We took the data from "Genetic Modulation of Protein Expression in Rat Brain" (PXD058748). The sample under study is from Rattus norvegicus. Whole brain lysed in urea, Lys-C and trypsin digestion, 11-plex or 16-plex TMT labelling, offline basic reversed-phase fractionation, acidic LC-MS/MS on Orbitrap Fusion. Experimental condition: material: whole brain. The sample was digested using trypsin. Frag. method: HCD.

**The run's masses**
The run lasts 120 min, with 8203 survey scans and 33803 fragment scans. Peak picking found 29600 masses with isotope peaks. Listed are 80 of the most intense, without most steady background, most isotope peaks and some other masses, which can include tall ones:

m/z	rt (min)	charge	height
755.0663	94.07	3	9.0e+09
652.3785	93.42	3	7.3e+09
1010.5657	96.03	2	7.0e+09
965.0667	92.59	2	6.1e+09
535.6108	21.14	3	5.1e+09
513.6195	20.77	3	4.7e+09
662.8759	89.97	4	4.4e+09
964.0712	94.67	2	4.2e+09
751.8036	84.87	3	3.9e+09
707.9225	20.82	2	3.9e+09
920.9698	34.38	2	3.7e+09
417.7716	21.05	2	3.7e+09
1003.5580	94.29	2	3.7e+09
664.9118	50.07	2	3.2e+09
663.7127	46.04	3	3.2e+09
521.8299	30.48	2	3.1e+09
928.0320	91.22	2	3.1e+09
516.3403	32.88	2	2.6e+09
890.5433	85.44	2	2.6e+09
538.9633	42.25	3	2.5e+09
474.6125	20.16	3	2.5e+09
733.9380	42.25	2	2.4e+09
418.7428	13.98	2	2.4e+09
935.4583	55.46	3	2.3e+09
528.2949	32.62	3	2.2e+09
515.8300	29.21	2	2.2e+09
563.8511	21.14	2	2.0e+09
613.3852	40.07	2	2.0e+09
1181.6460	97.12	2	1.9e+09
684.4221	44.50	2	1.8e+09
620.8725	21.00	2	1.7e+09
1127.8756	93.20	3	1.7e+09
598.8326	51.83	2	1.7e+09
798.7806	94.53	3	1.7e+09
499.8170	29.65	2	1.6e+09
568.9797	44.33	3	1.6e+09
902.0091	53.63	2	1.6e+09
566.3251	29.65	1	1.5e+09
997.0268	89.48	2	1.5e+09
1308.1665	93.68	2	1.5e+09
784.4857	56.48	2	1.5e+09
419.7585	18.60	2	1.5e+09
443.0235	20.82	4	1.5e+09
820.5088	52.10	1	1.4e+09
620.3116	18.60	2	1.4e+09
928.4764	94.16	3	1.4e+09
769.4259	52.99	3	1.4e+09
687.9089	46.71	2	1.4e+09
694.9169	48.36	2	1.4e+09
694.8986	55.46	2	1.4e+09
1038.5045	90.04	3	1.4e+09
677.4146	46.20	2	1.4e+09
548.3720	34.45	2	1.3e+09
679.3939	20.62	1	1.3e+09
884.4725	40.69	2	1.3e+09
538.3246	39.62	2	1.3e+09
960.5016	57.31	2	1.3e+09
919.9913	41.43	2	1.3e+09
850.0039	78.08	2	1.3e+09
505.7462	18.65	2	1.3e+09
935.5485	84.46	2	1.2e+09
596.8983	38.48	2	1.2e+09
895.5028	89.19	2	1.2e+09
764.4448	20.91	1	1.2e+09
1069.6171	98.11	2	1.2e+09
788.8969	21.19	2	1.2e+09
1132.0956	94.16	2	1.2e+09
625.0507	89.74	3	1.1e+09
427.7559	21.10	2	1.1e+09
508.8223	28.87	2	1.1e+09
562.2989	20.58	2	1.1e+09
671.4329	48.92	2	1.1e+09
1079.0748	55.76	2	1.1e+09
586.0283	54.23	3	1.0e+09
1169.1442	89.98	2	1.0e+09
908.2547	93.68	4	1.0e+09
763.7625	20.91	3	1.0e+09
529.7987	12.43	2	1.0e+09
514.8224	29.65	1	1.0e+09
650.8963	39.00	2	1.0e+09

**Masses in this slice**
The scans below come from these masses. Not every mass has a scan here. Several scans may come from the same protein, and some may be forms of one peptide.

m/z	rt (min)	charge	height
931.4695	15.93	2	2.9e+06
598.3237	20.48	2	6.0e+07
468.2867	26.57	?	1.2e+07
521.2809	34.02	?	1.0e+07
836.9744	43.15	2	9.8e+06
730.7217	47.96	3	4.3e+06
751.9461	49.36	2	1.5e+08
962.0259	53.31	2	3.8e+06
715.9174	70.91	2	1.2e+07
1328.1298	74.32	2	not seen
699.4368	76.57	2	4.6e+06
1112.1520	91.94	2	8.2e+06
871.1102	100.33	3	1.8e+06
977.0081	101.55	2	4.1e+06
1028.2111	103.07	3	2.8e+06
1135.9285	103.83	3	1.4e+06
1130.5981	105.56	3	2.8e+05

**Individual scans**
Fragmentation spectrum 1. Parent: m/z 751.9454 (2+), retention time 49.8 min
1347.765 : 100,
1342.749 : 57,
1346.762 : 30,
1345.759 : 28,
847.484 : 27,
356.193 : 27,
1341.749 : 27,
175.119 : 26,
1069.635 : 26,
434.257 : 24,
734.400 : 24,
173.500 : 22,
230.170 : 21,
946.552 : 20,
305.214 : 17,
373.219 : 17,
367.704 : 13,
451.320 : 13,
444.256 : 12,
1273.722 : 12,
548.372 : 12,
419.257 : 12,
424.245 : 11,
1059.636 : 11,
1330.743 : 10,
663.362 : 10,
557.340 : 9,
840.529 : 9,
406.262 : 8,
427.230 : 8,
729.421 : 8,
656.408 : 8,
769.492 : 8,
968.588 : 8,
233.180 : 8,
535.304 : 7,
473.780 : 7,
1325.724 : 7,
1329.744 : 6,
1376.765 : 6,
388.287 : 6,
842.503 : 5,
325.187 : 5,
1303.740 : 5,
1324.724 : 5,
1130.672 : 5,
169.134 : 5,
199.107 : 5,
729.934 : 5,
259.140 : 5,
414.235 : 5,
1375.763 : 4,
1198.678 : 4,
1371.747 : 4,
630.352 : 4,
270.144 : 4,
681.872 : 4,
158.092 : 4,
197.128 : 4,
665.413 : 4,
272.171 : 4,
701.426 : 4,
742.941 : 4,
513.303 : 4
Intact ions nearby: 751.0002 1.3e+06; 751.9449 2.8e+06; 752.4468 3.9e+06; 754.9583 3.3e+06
Best match: [TMTpro]-ETQALVLAPTR 0.99
Protein: Eukaryotic initiation factor 4A-II (Eif4a2, Q5RKI1)
Marked peaks:
b5 847.484
y3-17 356.193
y1 175.119
y10 1069.635
b1 434.257
b4 734.400
b6 946.552
tag ion 305.214
y3 373.219
y4 444.256
b7 1059.636
b3 663.362
y5 557.340
y8 840.529
a1 406.262
y4-17 427.230
y6 656.408
y7 769.492
y9 968.588
b2 535.304
b8 1130.672
y2-17 259.140
int TQAL 414.235
int APT 270.144
y1-17 158.092
precursor-18^2+ 742.941

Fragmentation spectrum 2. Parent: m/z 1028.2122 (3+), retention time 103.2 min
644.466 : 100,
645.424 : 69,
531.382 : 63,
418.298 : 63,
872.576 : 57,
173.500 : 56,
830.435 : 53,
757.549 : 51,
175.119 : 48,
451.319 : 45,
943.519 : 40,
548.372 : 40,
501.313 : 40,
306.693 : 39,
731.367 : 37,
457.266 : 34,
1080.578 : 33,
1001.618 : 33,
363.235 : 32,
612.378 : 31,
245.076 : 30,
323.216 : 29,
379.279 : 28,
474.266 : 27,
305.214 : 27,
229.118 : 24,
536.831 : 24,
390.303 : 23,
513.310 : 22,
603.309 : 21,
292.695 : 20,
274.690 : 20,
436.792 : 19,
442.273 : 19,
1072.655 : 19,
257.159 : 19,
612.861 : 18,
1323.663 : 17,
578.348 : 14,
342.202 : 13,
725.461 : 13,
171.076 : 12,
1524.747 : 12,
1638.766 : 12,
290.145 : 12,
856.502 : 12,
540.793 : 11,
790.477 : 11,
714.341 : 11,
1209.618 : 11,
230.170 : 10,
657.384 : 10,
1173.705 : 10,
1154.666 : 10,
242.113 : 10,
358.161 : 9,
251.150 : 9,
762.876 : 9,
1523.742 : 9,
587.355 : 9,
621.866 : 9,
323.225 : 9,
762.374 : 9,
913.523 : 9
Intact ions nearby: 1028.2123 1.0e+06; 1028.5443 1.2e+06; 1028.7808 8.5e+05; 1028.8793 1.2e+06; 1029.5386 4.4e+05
Best match: [TMTpro]-ILLLDEATSALDAENEHLVQEALDR 0.99
Protein: ATP-binding cassette sub-family B member 10, mitochondrial (Abcb10, Q5FVL8)
Marked peaks:
b3 644.466
b2 531.382
b1 418.298
b5 872.576
y7 830.435
b4 757.549
y1 175.119
y8 943.519
y6 731.367
y9 1080.578
b6 1001.618
int DE 245.076
y4 474.266
tag ion 305.214
int LD 229.118
a1 390.303
y5 603.309
b7 1072.655
y11 1323.663
int LLD 342.202
y13 13C 1524.747
y14 1638.766
y2 290.145
y9^2+ 540.793
y6-17 714.341
y10 1209.618
b8 1173.705
int LDE 358.161
int HL 251.150
y13^2+ 13C 762.876
y13 1523.742
y13^2+ 762.374

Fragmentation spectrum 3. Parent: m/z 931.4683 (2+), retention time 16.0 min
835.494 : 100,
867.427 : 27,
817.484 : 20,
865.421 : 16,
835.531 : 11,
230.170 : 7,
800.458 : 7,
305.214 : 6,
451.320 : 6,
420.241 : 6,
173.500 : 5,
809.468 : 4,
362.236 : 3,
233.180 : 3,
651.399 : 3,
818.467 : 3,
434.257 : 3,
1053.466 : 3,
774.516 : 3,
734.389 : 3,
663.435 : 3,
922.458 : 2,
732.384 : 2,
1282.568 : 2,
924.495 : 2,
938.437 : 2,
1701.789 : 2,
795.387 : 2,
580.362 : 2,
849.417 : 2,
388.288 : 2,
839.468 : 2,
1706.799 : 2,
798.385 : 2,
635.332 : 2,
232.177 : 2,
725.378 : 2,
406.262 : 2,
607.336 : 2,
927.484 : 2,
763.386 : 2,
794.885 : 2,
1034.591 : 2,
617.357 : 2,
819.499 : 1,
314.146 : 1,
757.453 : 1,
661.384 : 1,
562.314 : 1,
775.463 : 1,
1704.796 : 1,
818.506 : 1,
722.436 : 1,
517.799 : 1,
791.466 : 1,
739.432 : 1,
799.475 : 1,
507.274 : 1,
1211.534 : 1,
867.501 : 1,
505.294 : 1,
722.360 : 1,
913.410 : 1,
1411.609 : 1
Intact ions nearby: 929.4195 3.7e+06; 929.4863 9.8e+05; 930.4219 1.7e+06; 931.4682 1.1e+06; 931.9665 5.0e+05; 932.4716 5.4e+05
Best match: [TMTpro]-DSGASTDDSAAEK[TMTpro] 0.90
Protein: Plexin domain containing 2 (Plxdc2, A0ABK0LUU7)
Marked peaks:
tag ion 305.214
y1 451.320
b1 420.241
y5 809.468
y3 651.399
b8 1053.466
precursor-18^2+ 922.458
b11 1282.568
y6 924.495
b7 938.437
y2 580.362
b4 635.332
a4 607.336
y4 722.436
b2 507.274
b10 1211.534
b5 722.360
b12 1411.609

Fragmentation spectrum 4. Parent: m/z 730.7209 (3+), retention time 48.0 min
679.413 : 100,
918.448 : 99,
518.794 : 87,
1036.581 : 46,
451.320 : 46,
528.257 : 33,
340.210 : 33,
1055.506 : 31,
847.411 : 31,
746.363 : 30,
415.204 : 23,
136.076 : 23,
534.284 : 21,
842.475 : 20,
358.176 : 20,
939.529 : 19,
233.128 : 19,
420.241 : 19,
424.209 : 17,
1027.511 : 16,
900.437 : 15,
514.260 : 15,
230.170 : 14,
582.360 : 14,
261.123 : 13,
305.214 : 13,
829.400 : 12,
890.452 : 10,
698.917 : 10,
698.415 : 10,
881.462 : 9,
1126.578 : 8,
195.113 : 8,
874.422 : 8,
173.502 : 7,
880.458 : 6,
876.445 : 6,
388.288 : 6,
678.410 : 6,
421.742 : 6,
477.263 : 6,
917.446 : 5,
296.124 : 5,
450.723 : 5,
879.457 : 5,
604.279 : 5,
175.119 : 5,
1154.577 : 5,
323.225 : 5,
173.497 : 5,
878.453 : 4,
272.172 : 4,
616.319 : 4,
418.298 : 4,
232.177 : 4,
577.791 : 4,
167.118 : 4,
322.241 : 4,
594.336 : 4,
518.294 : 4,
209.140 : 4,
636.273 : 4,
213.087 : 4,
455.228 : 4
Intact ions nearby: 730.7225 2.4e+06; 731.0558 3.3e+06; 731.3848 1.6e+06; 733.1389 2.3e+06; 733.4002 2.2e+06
Best match: [TMTpro]-DGGPDTAHVPPYPMK[TMTpro] 0.99
Protein: HECT domain E3 ubiquitin protein ligase 4 (Hectd4, A0A8I5ZZM0)
Marked peaks:
y3 679.413
b7 918.448
y6^2+ 518.794
y6 1036.581
y1 451.320
b8^2+ 528.257
y3^2+ 340.210
b8 1055.506
b6 847.411
b5 746.363
imm Y 136.076
b3 534.284
y4 842.475
int PPY 358.176
y5 939.529
int PY-28 233.128
b1 420.241
a8 1027.511
b7-18 900.437
y2 582.360
int PY 261.123
tag ion 305.214
b6-18 829.400
a7 890.452
a9 1126.578
int PP 195.113
y4^2+ 421.742
b2 477.263
b9 1154.577
b9^2+ 577.791
int PP-28 167.118
int PD 213.087
int PPYP 455.228

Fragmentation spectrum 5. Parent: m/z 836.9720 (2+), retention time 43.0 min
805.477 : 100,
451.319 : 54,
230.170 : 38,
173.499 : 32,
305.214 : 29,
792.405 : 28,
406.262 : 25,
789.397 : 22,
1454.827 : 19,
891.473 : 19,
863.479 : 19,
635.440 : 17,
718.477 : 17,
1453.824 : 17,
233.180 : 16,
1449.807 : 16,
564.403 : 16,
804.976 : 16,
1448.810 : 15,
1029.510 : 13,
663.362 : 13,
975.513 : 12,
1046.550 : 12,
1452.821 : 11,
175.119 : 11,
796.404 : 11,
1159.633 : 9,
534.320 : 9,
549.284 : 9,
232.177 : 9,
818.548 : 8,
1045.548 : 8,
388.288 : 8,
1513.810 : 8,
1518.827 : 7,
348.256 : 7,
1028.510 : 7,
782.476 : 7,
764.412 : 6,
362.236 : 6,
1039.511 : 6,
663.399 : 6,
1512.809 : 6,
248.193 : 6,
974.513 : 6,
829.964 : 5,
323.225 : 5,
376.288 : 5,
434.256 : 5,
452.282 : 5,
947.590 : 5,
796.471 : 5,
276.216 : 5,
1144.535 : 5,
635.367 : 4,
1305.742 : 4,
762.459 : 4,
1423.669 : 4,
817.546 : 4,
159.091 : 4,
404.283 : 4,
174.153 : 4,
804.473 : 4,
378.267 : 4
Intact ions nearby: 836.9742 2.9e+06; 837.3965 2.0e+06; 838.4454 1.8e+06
Best match: [TMTpro]-TQEEVM[Oxidation]ALK[TMTpro] 0.99
Protein: ERC protein 2 (Erc2, Q8K3M6)
Marked peaks:
y1 451.319
tag ion 305.214
b4 792.405
b1 406.262
b5 891.473
a5 863.479
y3 635.440
y4-64 718.477
y2 564.403
precursor-64^2+ 804.976
b3 663.362
b2 534.320
b7-64 1045.548
y4 782.476
a4 764.412
b6-64 974.513
a3 635.367
y5-64 817.546
a1 378.267

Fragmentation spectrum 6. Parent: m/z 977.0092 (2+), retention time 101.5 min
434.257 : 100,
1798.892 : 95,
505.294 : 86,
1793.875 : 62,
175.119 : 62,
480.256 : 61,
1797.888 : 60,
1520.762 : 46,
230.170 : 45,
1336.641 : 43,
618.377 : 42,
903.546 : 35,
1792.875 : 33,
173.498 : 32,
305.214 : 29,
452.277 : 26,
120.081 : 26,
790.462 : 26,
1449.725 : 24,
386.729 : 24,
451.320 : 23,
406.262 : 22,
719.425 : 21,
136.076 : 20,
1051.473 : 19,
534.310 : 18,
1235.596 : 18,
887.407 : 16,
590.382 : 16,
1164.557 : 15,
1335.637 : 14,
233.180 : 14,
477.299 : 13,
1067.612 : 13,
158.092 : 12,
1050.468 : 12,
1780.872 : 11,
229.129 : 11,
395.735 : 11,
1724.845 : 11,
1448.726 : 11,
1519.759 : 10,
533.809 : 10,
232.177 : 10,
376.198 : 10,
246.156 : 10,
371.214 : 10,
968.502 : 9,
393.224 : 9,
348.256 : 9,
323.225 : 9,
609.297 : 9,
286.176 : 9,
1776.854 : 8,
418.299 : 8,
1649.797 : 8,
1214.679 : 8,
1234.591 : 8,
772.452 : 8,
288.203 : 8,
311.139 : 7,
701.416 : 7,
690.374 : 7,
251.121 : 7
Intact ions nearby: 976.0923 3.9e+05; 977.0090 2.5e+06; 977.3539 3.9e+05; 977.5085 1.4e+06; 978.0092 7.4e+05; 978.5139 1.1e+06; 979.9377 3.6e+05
Best match: [TMTpro]-EAITALYFMESFAR 0.99
Protein: Syntaxin binding protein 5L (Stxbp5l, D3ZU84)
Marked peaks:
b1 434.257
b2 505.294
y1 175.119
y4 480.256
b3 618.377
b6 903.546
tag ion 305.214
imm F 120.081
b5 790.462
a1 406.262
b4 719.425
imm Y 136.076
y7 887.407
a3 590.382
y11 1335.637
a2 477.299
y1-17 158.092
y8 1050.468
y2-17 229.129
y12 1448.726
y13 1519.759
y3-17 376.198
y2 246.156
precursor-17^2+ 968.502
y3 393.224
y5 609.297
int AIT 286.176
y10 1234.591
b5-18 772.452
int YF 311.139
b4-18 701.416

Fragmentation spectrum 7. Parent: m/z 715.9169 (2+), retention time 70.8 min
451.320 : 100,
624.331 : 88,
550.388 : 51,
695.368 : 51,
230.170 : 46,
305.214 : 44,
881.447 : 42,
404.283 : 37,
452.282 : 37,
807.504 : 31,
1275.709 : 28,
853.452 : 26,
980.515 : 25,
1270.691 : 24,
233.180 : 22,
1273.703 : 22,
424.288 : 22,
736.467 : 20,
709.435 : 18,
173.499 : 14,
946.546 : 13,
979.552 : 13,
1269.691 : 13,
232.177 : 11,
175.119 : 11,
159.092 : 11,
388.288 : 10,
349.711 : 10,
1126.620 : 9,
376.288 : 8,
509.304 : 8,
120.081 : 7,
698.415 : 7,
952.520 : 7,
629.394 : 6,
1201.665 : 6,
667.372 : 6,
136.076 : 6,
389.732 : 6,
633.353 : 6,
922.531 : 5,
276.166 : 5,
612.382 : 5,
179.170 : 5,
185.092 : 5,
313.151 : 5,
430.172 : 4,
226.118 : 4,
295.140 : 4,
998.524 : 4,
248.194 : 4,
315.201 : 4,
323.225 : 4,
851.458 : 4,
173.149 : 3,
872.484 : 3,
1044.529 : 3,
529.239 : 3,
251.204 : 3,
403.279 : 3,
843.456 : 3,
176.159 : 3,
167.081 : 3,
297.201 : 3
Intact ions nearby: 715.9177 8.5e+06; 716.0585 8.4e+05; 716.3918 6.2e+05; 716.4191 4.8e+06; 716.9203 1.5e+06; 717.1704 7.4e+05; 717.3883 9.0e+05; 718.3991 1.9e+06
Best match: [TMTpro]-FGDAWVK[TMTpro] 0.99
Protein: Acetyl-coenzyme A synthetase (Acss1, D3ZZN3)
Marked peaks:
y1 451.320
b3 624.331
y2 550.388
b4 695.368
tag ion 305.214
b5 881.447
b1 452.282
y4 807.504
a5 853.452
b6 980.515
a1 424.288
y3 736.467
y6 979.552
imm W 159.092
b2 509.304
imm F 120.081
a6 952.520
a4 667.372
y5 922.531
int GDAW 430.172

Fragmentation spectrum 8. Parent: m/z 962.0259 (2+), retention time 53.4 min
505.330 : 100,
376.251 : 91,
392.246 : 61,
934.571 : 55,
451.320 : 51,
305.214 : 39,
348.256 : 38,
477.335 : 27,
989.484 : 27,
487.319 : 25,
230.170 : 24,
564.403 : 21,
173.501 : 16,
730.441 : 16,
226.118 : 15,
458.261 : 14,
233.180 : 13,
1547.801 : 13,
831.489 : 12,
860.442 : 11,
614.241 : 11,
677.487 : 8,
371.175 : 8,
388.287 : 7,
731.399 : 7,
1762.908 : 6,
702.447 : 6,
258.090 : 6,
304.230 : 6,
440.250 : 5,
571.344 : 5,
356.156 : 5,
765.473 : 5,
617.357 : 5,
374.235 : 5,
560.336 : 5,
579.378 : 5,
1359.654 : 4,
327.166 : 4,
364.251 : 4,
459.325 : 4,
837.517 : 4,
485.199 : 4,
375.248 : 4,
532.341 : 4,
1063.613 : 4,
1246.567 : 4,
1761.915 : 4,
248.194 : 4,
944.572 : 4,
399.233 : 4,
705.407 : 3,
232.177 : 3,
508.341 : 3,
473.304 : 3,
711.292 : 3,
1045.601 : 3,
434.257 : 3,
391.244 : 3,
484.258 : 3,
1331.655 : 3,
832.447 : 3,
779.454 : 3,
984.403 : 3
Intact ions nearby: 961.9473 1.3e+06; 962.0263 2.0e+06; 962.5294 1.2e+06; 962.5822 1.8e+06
Best match: [TMTpro]-APSGNEEPC[Carbamidomethyl]LLK[TMTpro] 0.99
Protein: Filamin-C (Flnc, D3ZHA0)
Marked peaks:
b1 376.251
y5 934.571
y1 451.320
tag ion 305.214
a1 348.256
b7 989.484
y2 564.403
y11 1547.801
b6 860.442
int PSGNEE 614.241
y3 677.487
int PC[Carbamidomethyl]L 371.175
b5 731.399
int PC[Carbamidomethyl] 258.090
int PSGN 356.156
b4 617.357
b3 560.336
b10 1359.654
y4 837.517
int PSGNE 485.199
a3 532.341
y6 1063.613
b9 1246.567
b2 473.304
y6-18 1045.601
int PC[Carbamidomethyl]LL 484.258
a10 1331.655
a6 832.447

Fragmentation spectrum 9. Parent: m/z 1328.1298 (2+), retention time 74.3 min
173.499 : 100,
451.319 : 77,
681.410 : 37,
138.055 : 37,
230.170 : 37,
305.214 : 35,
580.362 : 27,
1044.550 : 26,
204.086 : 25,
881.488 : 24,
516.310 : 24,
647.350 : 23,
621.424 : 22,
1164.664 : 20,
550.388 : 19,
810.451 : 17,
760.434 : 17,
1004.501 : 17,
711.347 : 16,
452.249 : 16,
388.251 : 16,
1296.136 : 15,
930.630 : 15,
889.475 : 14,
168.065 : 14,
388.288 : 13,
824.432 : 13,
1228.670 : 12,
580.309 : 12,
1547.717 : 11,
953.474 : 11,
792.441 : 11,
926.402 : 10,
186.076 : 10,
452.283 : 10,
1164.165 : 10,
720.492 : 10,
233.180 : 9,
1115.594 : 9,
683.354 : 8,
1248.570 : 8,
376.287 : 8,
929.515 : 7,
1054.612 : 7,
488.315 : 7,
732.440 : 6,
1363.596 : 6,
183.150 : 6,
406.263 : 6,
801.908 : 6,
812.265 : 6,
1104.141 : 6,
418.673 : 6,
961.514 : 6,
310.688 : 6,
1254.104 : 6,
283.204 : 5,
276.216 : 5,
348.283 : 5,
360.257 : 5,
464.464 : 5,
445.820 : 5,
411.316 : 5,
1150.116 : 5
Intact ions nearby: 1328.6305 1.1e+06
Best match: [TMTpro]-M[Oxidation]QMLEDEDDLAYAETEK[TMTpro] 0.99
Protein: Cytoplasmic dynein 1 heavy chain 1 (Dync1h1, P38650)
Marked peaks:
y1 451.319
y3 681.410
tag ion 305.214
y2 580.362
y6 1044.550
y5 881.488
b2-64 516.310
b3-64 647.350
y4 810.451
b4-64 760.434
b6-64 1004.501
b3 711.347
b1 452.249
precursor-64^2+ 1296.136
b5-64 889.475
b4 824.432
y8 1228.670
b2 580.309
b11-64 1547.717
b5 953.474
y4-18 792.441
y7 1115.594
a3 683.354
b8-64 1248.570
b9-64 1363.596

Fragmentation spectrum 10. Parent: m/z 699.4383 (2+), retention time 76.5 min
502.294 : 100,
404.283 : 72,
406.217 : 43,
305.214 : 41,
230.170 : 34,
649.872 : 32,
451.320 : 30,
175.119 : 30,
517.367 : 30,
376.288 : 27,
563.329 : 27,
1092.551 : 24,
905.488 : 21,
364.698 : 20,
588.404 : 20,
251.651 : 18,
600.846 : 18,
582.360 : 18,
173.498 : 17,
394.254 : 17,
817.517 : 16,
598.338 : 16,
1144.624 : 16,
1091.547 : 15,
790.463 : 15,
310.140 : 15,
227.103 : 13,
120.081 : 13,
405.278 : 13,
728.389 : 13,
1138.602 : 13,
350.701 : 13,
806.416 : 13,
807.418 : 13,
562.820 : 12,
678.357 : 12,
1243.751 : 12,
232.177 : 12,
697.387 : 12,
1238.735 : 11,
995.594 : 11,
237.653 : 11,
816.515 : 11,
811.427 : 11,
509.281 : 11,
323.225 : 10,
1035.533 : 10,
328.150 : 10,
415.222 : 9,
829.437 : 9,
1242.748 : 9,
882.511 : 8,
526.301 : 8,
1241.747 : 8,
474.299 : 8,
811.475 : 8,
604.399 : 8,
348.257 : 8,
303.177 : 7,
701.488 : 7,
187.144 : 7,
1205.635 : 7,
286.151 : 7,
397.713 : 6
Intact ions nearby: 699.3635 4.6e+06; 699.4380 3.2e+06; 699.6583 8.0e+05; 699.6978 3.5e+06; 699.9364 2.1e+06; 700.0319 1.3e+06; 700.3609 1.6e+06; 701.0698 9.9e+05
Best match: [TMTpro]-VLAIDMK[TMTpro] 0.45; [TMTpro]-VLALDMK[TMTpro] 0.45
Protein: Bifunctional epoxide hydrolase 2 (Ephx2, P80299)
Marked peaks under the best match:
b1 404.283
tag ion 305.214
y1 451.320
b2 517.367
a1 376.288
b3 588.404
y2 582.360
y3 697.387
b5 816.515
b4 701.488

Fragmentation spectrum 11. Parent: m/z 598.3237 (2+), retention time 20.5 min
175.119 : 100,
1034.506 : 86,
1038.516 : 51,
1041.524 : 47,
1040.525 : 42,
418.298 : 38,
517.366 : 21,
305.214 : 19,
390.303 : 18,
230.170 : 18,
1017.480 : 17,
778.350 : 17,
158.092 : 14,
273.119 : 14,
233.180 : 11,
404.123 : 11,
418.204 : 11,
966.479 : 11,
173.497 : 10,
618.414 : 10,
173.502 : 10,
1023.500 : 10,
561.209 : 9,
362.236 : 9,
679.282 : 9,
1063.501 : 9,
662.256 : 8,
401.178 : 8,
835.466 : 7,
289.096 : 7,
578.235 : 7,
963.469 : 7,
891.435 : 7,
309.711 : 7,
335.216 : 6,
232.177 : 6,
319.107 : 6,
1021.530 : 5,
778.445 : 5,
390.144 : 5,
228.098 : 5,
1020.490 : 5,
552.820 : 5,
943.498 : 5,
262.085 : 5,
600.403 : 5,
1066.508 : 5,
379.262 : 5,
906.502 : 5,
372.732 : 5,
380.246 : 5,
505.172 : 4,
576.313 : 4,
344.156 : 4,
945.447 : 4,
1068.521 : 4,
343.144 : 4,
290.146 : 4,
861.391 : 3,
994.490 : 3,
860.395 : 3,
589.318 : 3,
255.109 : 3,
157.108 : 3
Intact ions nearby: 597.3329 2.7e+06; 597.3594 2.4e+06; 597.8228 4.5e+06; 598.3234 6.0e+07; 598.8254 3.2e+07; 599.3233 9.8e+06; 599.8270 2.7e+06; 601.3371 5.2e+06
Best match: [TMTpro]-IVTC[Carbamidomethyl]GADR 0.99
Protein: Actin-related protein 2/3 complex subunit 1A (Arpc1a, Q99PD4)
Marked peaks:
y1 175.119
b1 418.298
b2 517.366
tag ion 305.214
a1 390.303
y7 778.350
y1-17 158.092
y2-17 273.119
int C[Carbamidomethyl]GAD 404.123
y4 418.204
b3 618.414
y5-17 561.209
y6 679.282
y6-17 662.256
y4-17 401.178
b5 835.466
int C[Carbamidomethyl]GA 289.096
y5 578.235
int TC[Carbamidomethyl]G 319.107
b7 1021.530
b4 778.445
int TC[Carbamidomethyl]GA 390.144
b3-18 600.403
b6 906.502
y3-17 344.156
y2 290.146
precursor-18^2+ 589.318
y1-18 157.108

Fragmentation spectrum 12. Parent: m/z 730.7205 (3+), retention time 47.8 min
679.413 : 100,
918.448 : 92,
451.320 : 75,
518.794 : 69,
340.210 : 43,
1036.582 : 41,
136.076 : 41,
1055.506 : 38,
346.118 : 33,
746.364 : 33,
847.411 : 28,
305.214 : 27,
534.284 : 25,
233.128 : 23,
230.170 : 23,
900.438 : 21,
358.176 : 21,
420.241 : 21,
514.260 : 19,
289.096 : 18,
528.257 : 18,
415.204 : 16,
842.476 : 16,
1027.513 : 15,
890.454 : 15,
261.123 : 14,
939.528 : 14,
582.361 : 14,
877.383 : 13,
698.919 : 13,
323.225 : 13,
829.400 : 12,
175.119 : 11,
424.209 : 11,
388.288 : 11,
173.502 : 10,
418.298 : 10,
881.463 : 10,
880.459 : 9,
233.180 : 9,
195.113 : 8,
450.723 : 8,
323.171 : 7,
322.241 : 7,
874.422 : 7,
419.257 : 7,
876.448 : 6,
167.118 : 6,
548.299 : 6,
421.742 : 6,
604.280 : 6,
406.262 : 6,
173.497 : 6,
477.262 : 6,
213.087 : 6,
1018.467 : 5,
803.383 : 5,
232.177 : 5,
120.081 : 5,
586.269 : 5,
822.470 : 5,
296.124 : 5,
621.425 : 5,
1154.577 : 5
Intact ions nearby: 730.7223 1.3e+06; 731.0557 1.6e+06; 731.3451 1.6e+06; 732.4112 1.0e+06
The same precursor as scan 4 and at about the same time. The peaks in common include that scan's y2, y3, y3^2+, y4, y4^2+, y5, y6 and y6^2+.
Best match: [TMTpro]-DGGPDTAHVPPYPMK[TMTpro] 0.99
Protein: HECT domain E3 ubiquitin protein ligase 4 (Hectd4, A0A8I5ZZM0)
Marked peaks:
y3 679.413
b7 918.448
y1 451.320
y6^2+ 518.794
y3^2+ 340.210
y6 1036.582
imm Y 136.076
b8 1055.506
b5 746.364
b6 847.411
tag ion 305.214
b3 534.284
int PY-28 233.128
b7-18 900.438
int PPY 358.176
b1 420.241
b8^2+ 528.257
y4 842.476
a8 1027.513
a7 890.454
int PY 261.123
y5 939.528
y2 582.361
b6-18 829.400
int PP 195.113
int PP-28 167.118
y4^2+ 421.742
b2 477.262
int PD 213.087
int PPYPM 586.269
b9 1154.577

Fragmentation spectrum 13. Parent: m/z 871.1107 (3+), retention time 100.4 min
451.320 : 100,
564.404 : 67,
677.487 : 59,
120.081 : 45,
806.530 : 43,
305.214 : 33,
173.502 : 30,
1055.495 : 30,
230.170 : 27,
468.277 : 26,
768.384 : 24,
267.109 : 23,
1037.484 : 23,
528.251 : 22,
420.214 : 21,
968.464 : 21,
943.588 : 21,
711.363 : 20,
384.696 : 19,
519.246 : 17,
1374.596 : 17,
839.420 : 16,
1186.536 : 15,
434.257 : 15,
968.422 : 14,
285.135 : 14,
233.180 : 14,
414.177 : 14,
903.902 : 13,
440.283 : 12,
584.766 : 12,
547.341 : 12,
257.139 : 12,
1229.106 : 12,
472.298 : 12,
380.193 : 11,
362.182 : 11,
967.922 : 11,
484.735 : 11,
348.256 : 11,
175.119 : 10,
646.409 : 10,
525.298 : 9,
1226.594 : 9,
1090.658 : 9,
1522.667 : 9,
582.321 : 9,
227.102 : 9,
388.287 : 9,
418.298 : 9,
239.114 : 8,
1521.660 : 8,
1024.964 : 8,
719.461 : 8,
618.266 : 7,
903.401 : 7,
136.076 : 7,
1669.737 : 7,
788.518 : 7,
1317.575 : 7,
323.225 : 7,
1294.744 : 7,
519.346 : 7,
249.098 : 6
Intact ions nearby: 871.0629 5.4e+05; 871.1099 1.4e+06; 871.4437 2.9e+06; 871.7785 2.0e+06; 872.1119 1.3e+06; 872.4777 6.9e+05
Best match: [TMTpro]-YGGEGAESMMGFFHELLK[TMTpro] 0.99
Protein: 2-oxoadipate dehydrogenase complex component E1 (Dhtkd1, Q4KLP0)
Marked peaks:
y1 451.320
y2 564.404
y3 677.487
imm F 120.081
y4 806.530
tag ion 305.214
b8 1055.495
b1 468.277
b5 768.384
int HE 267.109
b8-18 1037.484
b7 968.464
y5 943.588
b4 711.363
b11 1374.596
b6 839.420
b9 1186.536
b15^2+ 13C 968.422
int FH 285.135
int FHE 414.177
b14^2+ 13C 903.902
a1 440.283
int FH-28 257.139
y5^2+ 472.298
int HEL 380.193
int HEL-18 362.182
b15^2+ 967.922
b2 525.298
y6 1090.658
b12 13C 1522.667
b3 582.321
int HE-28 239.114
b12 1521.660
b14^2+ 903.401
imm Y 136.076
y4-18 788.518
b10 1317.575
y8 1294.744
int HE-18 249.098

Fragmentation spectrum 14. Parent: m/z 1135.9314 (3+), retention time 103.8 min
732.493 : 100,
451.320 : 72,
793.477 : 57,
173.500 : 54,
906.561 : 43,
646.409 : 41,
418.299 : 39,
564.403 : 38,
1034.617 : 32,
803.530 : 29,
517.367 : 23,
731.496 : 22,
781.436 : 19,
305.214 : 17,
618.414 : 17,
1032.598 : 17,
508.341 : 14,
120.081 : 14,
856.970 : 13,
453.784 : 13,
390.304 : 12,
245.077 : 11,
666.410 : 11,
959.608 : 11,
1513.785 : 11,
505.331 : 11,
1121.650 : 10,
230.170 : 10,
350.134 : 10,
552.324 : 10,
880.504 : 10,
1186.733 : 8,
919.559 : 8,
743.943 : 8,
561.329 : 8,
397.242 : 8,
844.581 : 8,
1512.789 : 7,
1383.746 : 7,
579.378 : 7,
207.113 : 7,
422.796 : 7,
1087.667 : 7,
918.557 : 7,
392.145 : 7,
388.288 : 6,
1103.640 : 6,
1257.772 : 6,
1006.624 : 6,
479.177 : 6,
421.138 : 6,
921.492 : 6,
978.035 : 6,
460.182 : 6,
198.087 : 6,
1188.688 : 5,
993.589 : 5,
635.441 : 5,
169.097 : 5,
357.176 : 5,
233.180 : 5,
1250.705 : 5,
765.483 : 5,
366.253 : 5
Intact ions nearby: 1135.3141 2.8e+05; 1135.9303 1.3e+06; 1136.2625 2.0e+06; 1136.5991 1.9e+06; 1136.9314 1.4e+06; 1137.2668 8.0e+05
Best match: [TMTpro]-IVEFLQSFDEITAM[Oxidation]TGDGVNDAPALK[TMTpro] 0.99
Protein: Sarcoplasmic/endoplasmic reticulum calcium ATPase 2 (Atp2a2, P11507)
Marked peaks:
y4 732.493
y1 451.320
b4 793.477
b5 906.561
b3 646.409
b1 418.299
y2 564.403
b6 1034.617
y5 803.530
b2 517.367
tag ion 305.214
a3 618.414
y7 1032.598
imm F 120.081
a1 390.304
int DE 245.077
b10 13C 1513.785
b7 1121.650
int SFD 350.134
b10 1512.789
b9 1383.746
y6 918.557
int FDE 392.145
b7-18 1103.640
a6 1006.624
int SFDE 479.177
int M[Oxidation]TGD 421.138
y9 1188.688
y3 635.441
int AP 169.097
b8-18 1250.705
a4 765.483

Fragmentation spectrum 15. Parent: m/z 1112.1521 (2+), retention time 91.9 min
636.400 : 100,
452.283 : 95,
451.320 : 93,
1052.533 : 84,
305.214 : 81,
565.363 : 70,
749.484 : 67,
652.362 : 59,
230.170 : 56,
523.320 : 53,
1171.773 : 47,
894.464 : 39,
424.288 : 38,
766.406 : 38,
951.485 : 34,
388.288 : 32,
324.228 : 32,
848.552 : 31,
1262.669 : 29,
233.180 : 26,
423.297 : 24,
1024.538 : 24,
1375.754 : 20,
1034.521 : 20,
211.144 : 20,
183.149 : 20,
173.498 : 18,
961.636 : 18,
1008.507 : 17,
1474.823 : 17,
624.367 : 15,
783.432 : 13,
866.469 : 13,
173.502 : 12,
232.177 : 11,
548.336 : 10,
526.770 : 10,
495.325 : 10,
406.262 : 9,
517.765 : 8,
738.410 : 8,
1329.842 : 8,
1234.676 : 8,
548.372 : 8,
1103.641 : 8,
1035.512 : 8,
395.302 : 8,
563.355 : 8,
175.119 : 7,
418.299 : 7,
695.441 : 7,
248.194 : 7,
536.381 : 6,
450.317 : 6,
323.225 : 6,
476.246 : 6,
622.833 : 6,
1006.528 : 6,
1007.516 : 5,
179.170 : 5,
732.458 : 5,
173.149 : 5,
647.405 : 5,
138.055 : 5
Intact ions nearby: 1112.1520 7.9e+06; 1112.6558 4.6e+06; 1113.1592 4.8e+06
Best match: [TMTpro]-FAENQGTPLLVIANK[TMTpro] 0.99
Protein: ADP ribosylation factor like GTPase 4C (Arl4c, A0A8I6AQK5)
Marked peaks:
y3 636.400
b1 452.283
y1 451.320
b7 1052.533
tag ion 305.214
y2 565.363
y4 749.484
b3 652.362
b2 523.320
y8 1171.773
b5 894.464
a1 424.288
b4 766.406
b6 951.485
int PLL 324.228
y5 848.552
b9 1262.669
int PLLV 423.297
a7 1024.538
b10 1375.754
b7-18 1034.521
int PL 211.144
int PL-28 183.149
y6 961.636
b11 1474.823
a3 624.367
a5 866.469
y2-17 548.336
a2 495.325
a4 738.410
y10 1329.842
a9 1234.676
precursor-17^2+ 1103.641
b7-17 1035.512
int PLLVI 536.381
y4-17 732.458

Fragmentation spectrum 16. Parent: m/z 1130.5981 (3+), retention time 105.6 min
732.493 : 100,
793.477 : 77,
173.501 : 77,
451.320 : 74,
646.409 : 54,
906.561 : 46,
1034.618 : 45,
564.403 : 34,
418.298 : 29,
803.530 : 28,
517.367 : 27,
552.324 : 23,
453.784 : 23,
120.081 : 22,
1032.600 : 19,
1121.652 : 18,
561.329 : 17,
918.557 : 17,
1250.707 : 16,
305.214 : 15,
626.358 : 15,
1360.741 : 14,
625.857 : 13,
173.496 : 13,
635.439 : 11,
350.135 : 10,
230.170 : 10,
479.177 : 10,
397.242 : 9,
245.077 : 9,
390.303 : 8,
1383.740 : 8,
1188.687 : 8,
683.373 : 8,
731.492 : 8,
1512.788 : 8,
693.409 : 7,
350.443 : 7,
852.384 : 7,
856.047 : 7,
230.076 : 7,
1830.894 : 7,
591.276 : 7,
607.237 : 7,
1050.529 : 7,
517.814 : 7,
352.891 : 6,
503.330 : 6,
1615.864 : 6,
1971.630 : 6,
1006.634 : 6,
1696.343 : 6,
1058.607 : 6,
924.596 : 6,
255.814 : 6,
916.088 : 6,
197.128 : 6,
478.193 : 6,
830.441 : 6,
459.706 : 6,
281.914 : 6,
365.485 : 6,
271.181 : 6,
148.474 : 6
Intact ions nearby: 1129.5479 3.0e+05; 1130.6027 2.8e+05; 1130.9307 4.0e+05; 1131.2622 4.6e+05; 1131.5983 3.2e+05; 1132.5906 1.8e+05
Relative to scan 14, this peptide measures about 16.00 Da lighter. Recurring here: that scan's y1, y2, y3, y4, y5, y6, y7 and y9.
Best match: [TMTpro]-IVEFLQSFDEITAMTGDGVNDAPALK[TMTpro] 0.99
Protein: Sarcoplasmic/endoplasmic reticulum calcium ATPase 2 (Atp2a2, P11507)
Marked peaks:
y4 732.493
b4 793.477
y1 451.320
b3 646.409
b5 906.561
b6 1034.618
y2 564.403
b1 418.298
y5 803.530
b2 517.367
imm F 120.081
y7 1032.600
b7 1121.652
y6 918.557
b8-18 1250.707
tag ion 305.214
y11 1360.741
y3 635.439
int SFD 350.135
int SFDE 479.177
int DE 245.077
a1 390.303
b9 1383.740
y9 1188.687
b10 1512.788
int ND 230.076
int QSFD 478.193

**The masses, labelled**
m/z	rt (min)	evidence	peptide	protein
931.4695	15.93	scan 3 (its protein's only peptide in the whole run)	[TMTpro]-DSGASTDDSAAEK[TMTpro]	Plxdc2 (rests on one peptide)
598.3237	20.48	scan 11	[TMTpro]-IVTC[Carbamidomethyl]GADR	Arpc1a
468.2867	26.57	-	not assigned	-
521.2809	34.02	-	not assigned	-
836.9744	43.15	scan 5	[TMTpro]-TQEEVM[Oxidation]ALK[TMTpro]	Erc2
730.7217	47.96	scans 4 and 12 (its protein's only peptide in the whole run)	[TMTpro]-DGGPDTAHVPPYPMK[TMTpro]	Hectd4 (rests on one peptide)
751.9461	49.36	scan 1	[TMTpro]-ETQALVLAPTR	Eif4a2
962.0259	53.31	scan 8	[TMTpro]-APSGNEEPC[Carbamidomethyl]LLK[TMTpro]	Flnc
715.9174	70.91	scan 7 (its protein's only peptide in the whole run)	[TMTpro]-FGDAWVK[TMTpro]	Acss1 (rests on one peptide)
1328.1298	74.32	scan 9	[TMTpro]-M[Oxidation]QMLEDEDDLAYAETEK[TMTpro]	Dync1h1
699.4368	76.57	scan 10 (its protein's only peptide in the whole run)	[TMTpro]-VLAIDMK[TMTpro] (I or L uncertain)	Ephx2 (rests on one peptide)
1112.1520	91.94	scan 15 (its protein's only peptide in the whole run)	[TMTpro]-FAENQGTPLLVIANK[TMTpro]	Arl4c (rests on one peptide)
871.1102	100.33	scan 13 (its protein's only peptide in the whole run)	[TMTpro]-YGGEGAESMMGFFHELLK[TMTpro]	Dhtkd1 (rests on one peptide)
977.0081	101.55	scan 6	[TMTpro]-EAITALYFMESFAR	Stxbp5l
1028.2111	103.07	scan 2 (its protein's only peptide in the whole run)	[TMTpro]-ILLLDEATSALDAENEHLVQEALDR	Abcb10 (rests on one peptide)
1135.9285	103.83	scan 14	[TMTpro]-IVEFLQSFDEITAM[Oxidation]TGDGVNDAPALK[TMTpro]	Atp2a2
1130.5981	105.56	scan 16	[TMTpro]-IVEFLQSFDEITAMTGDGVNDAPALK[TMTpro]	Atp2a2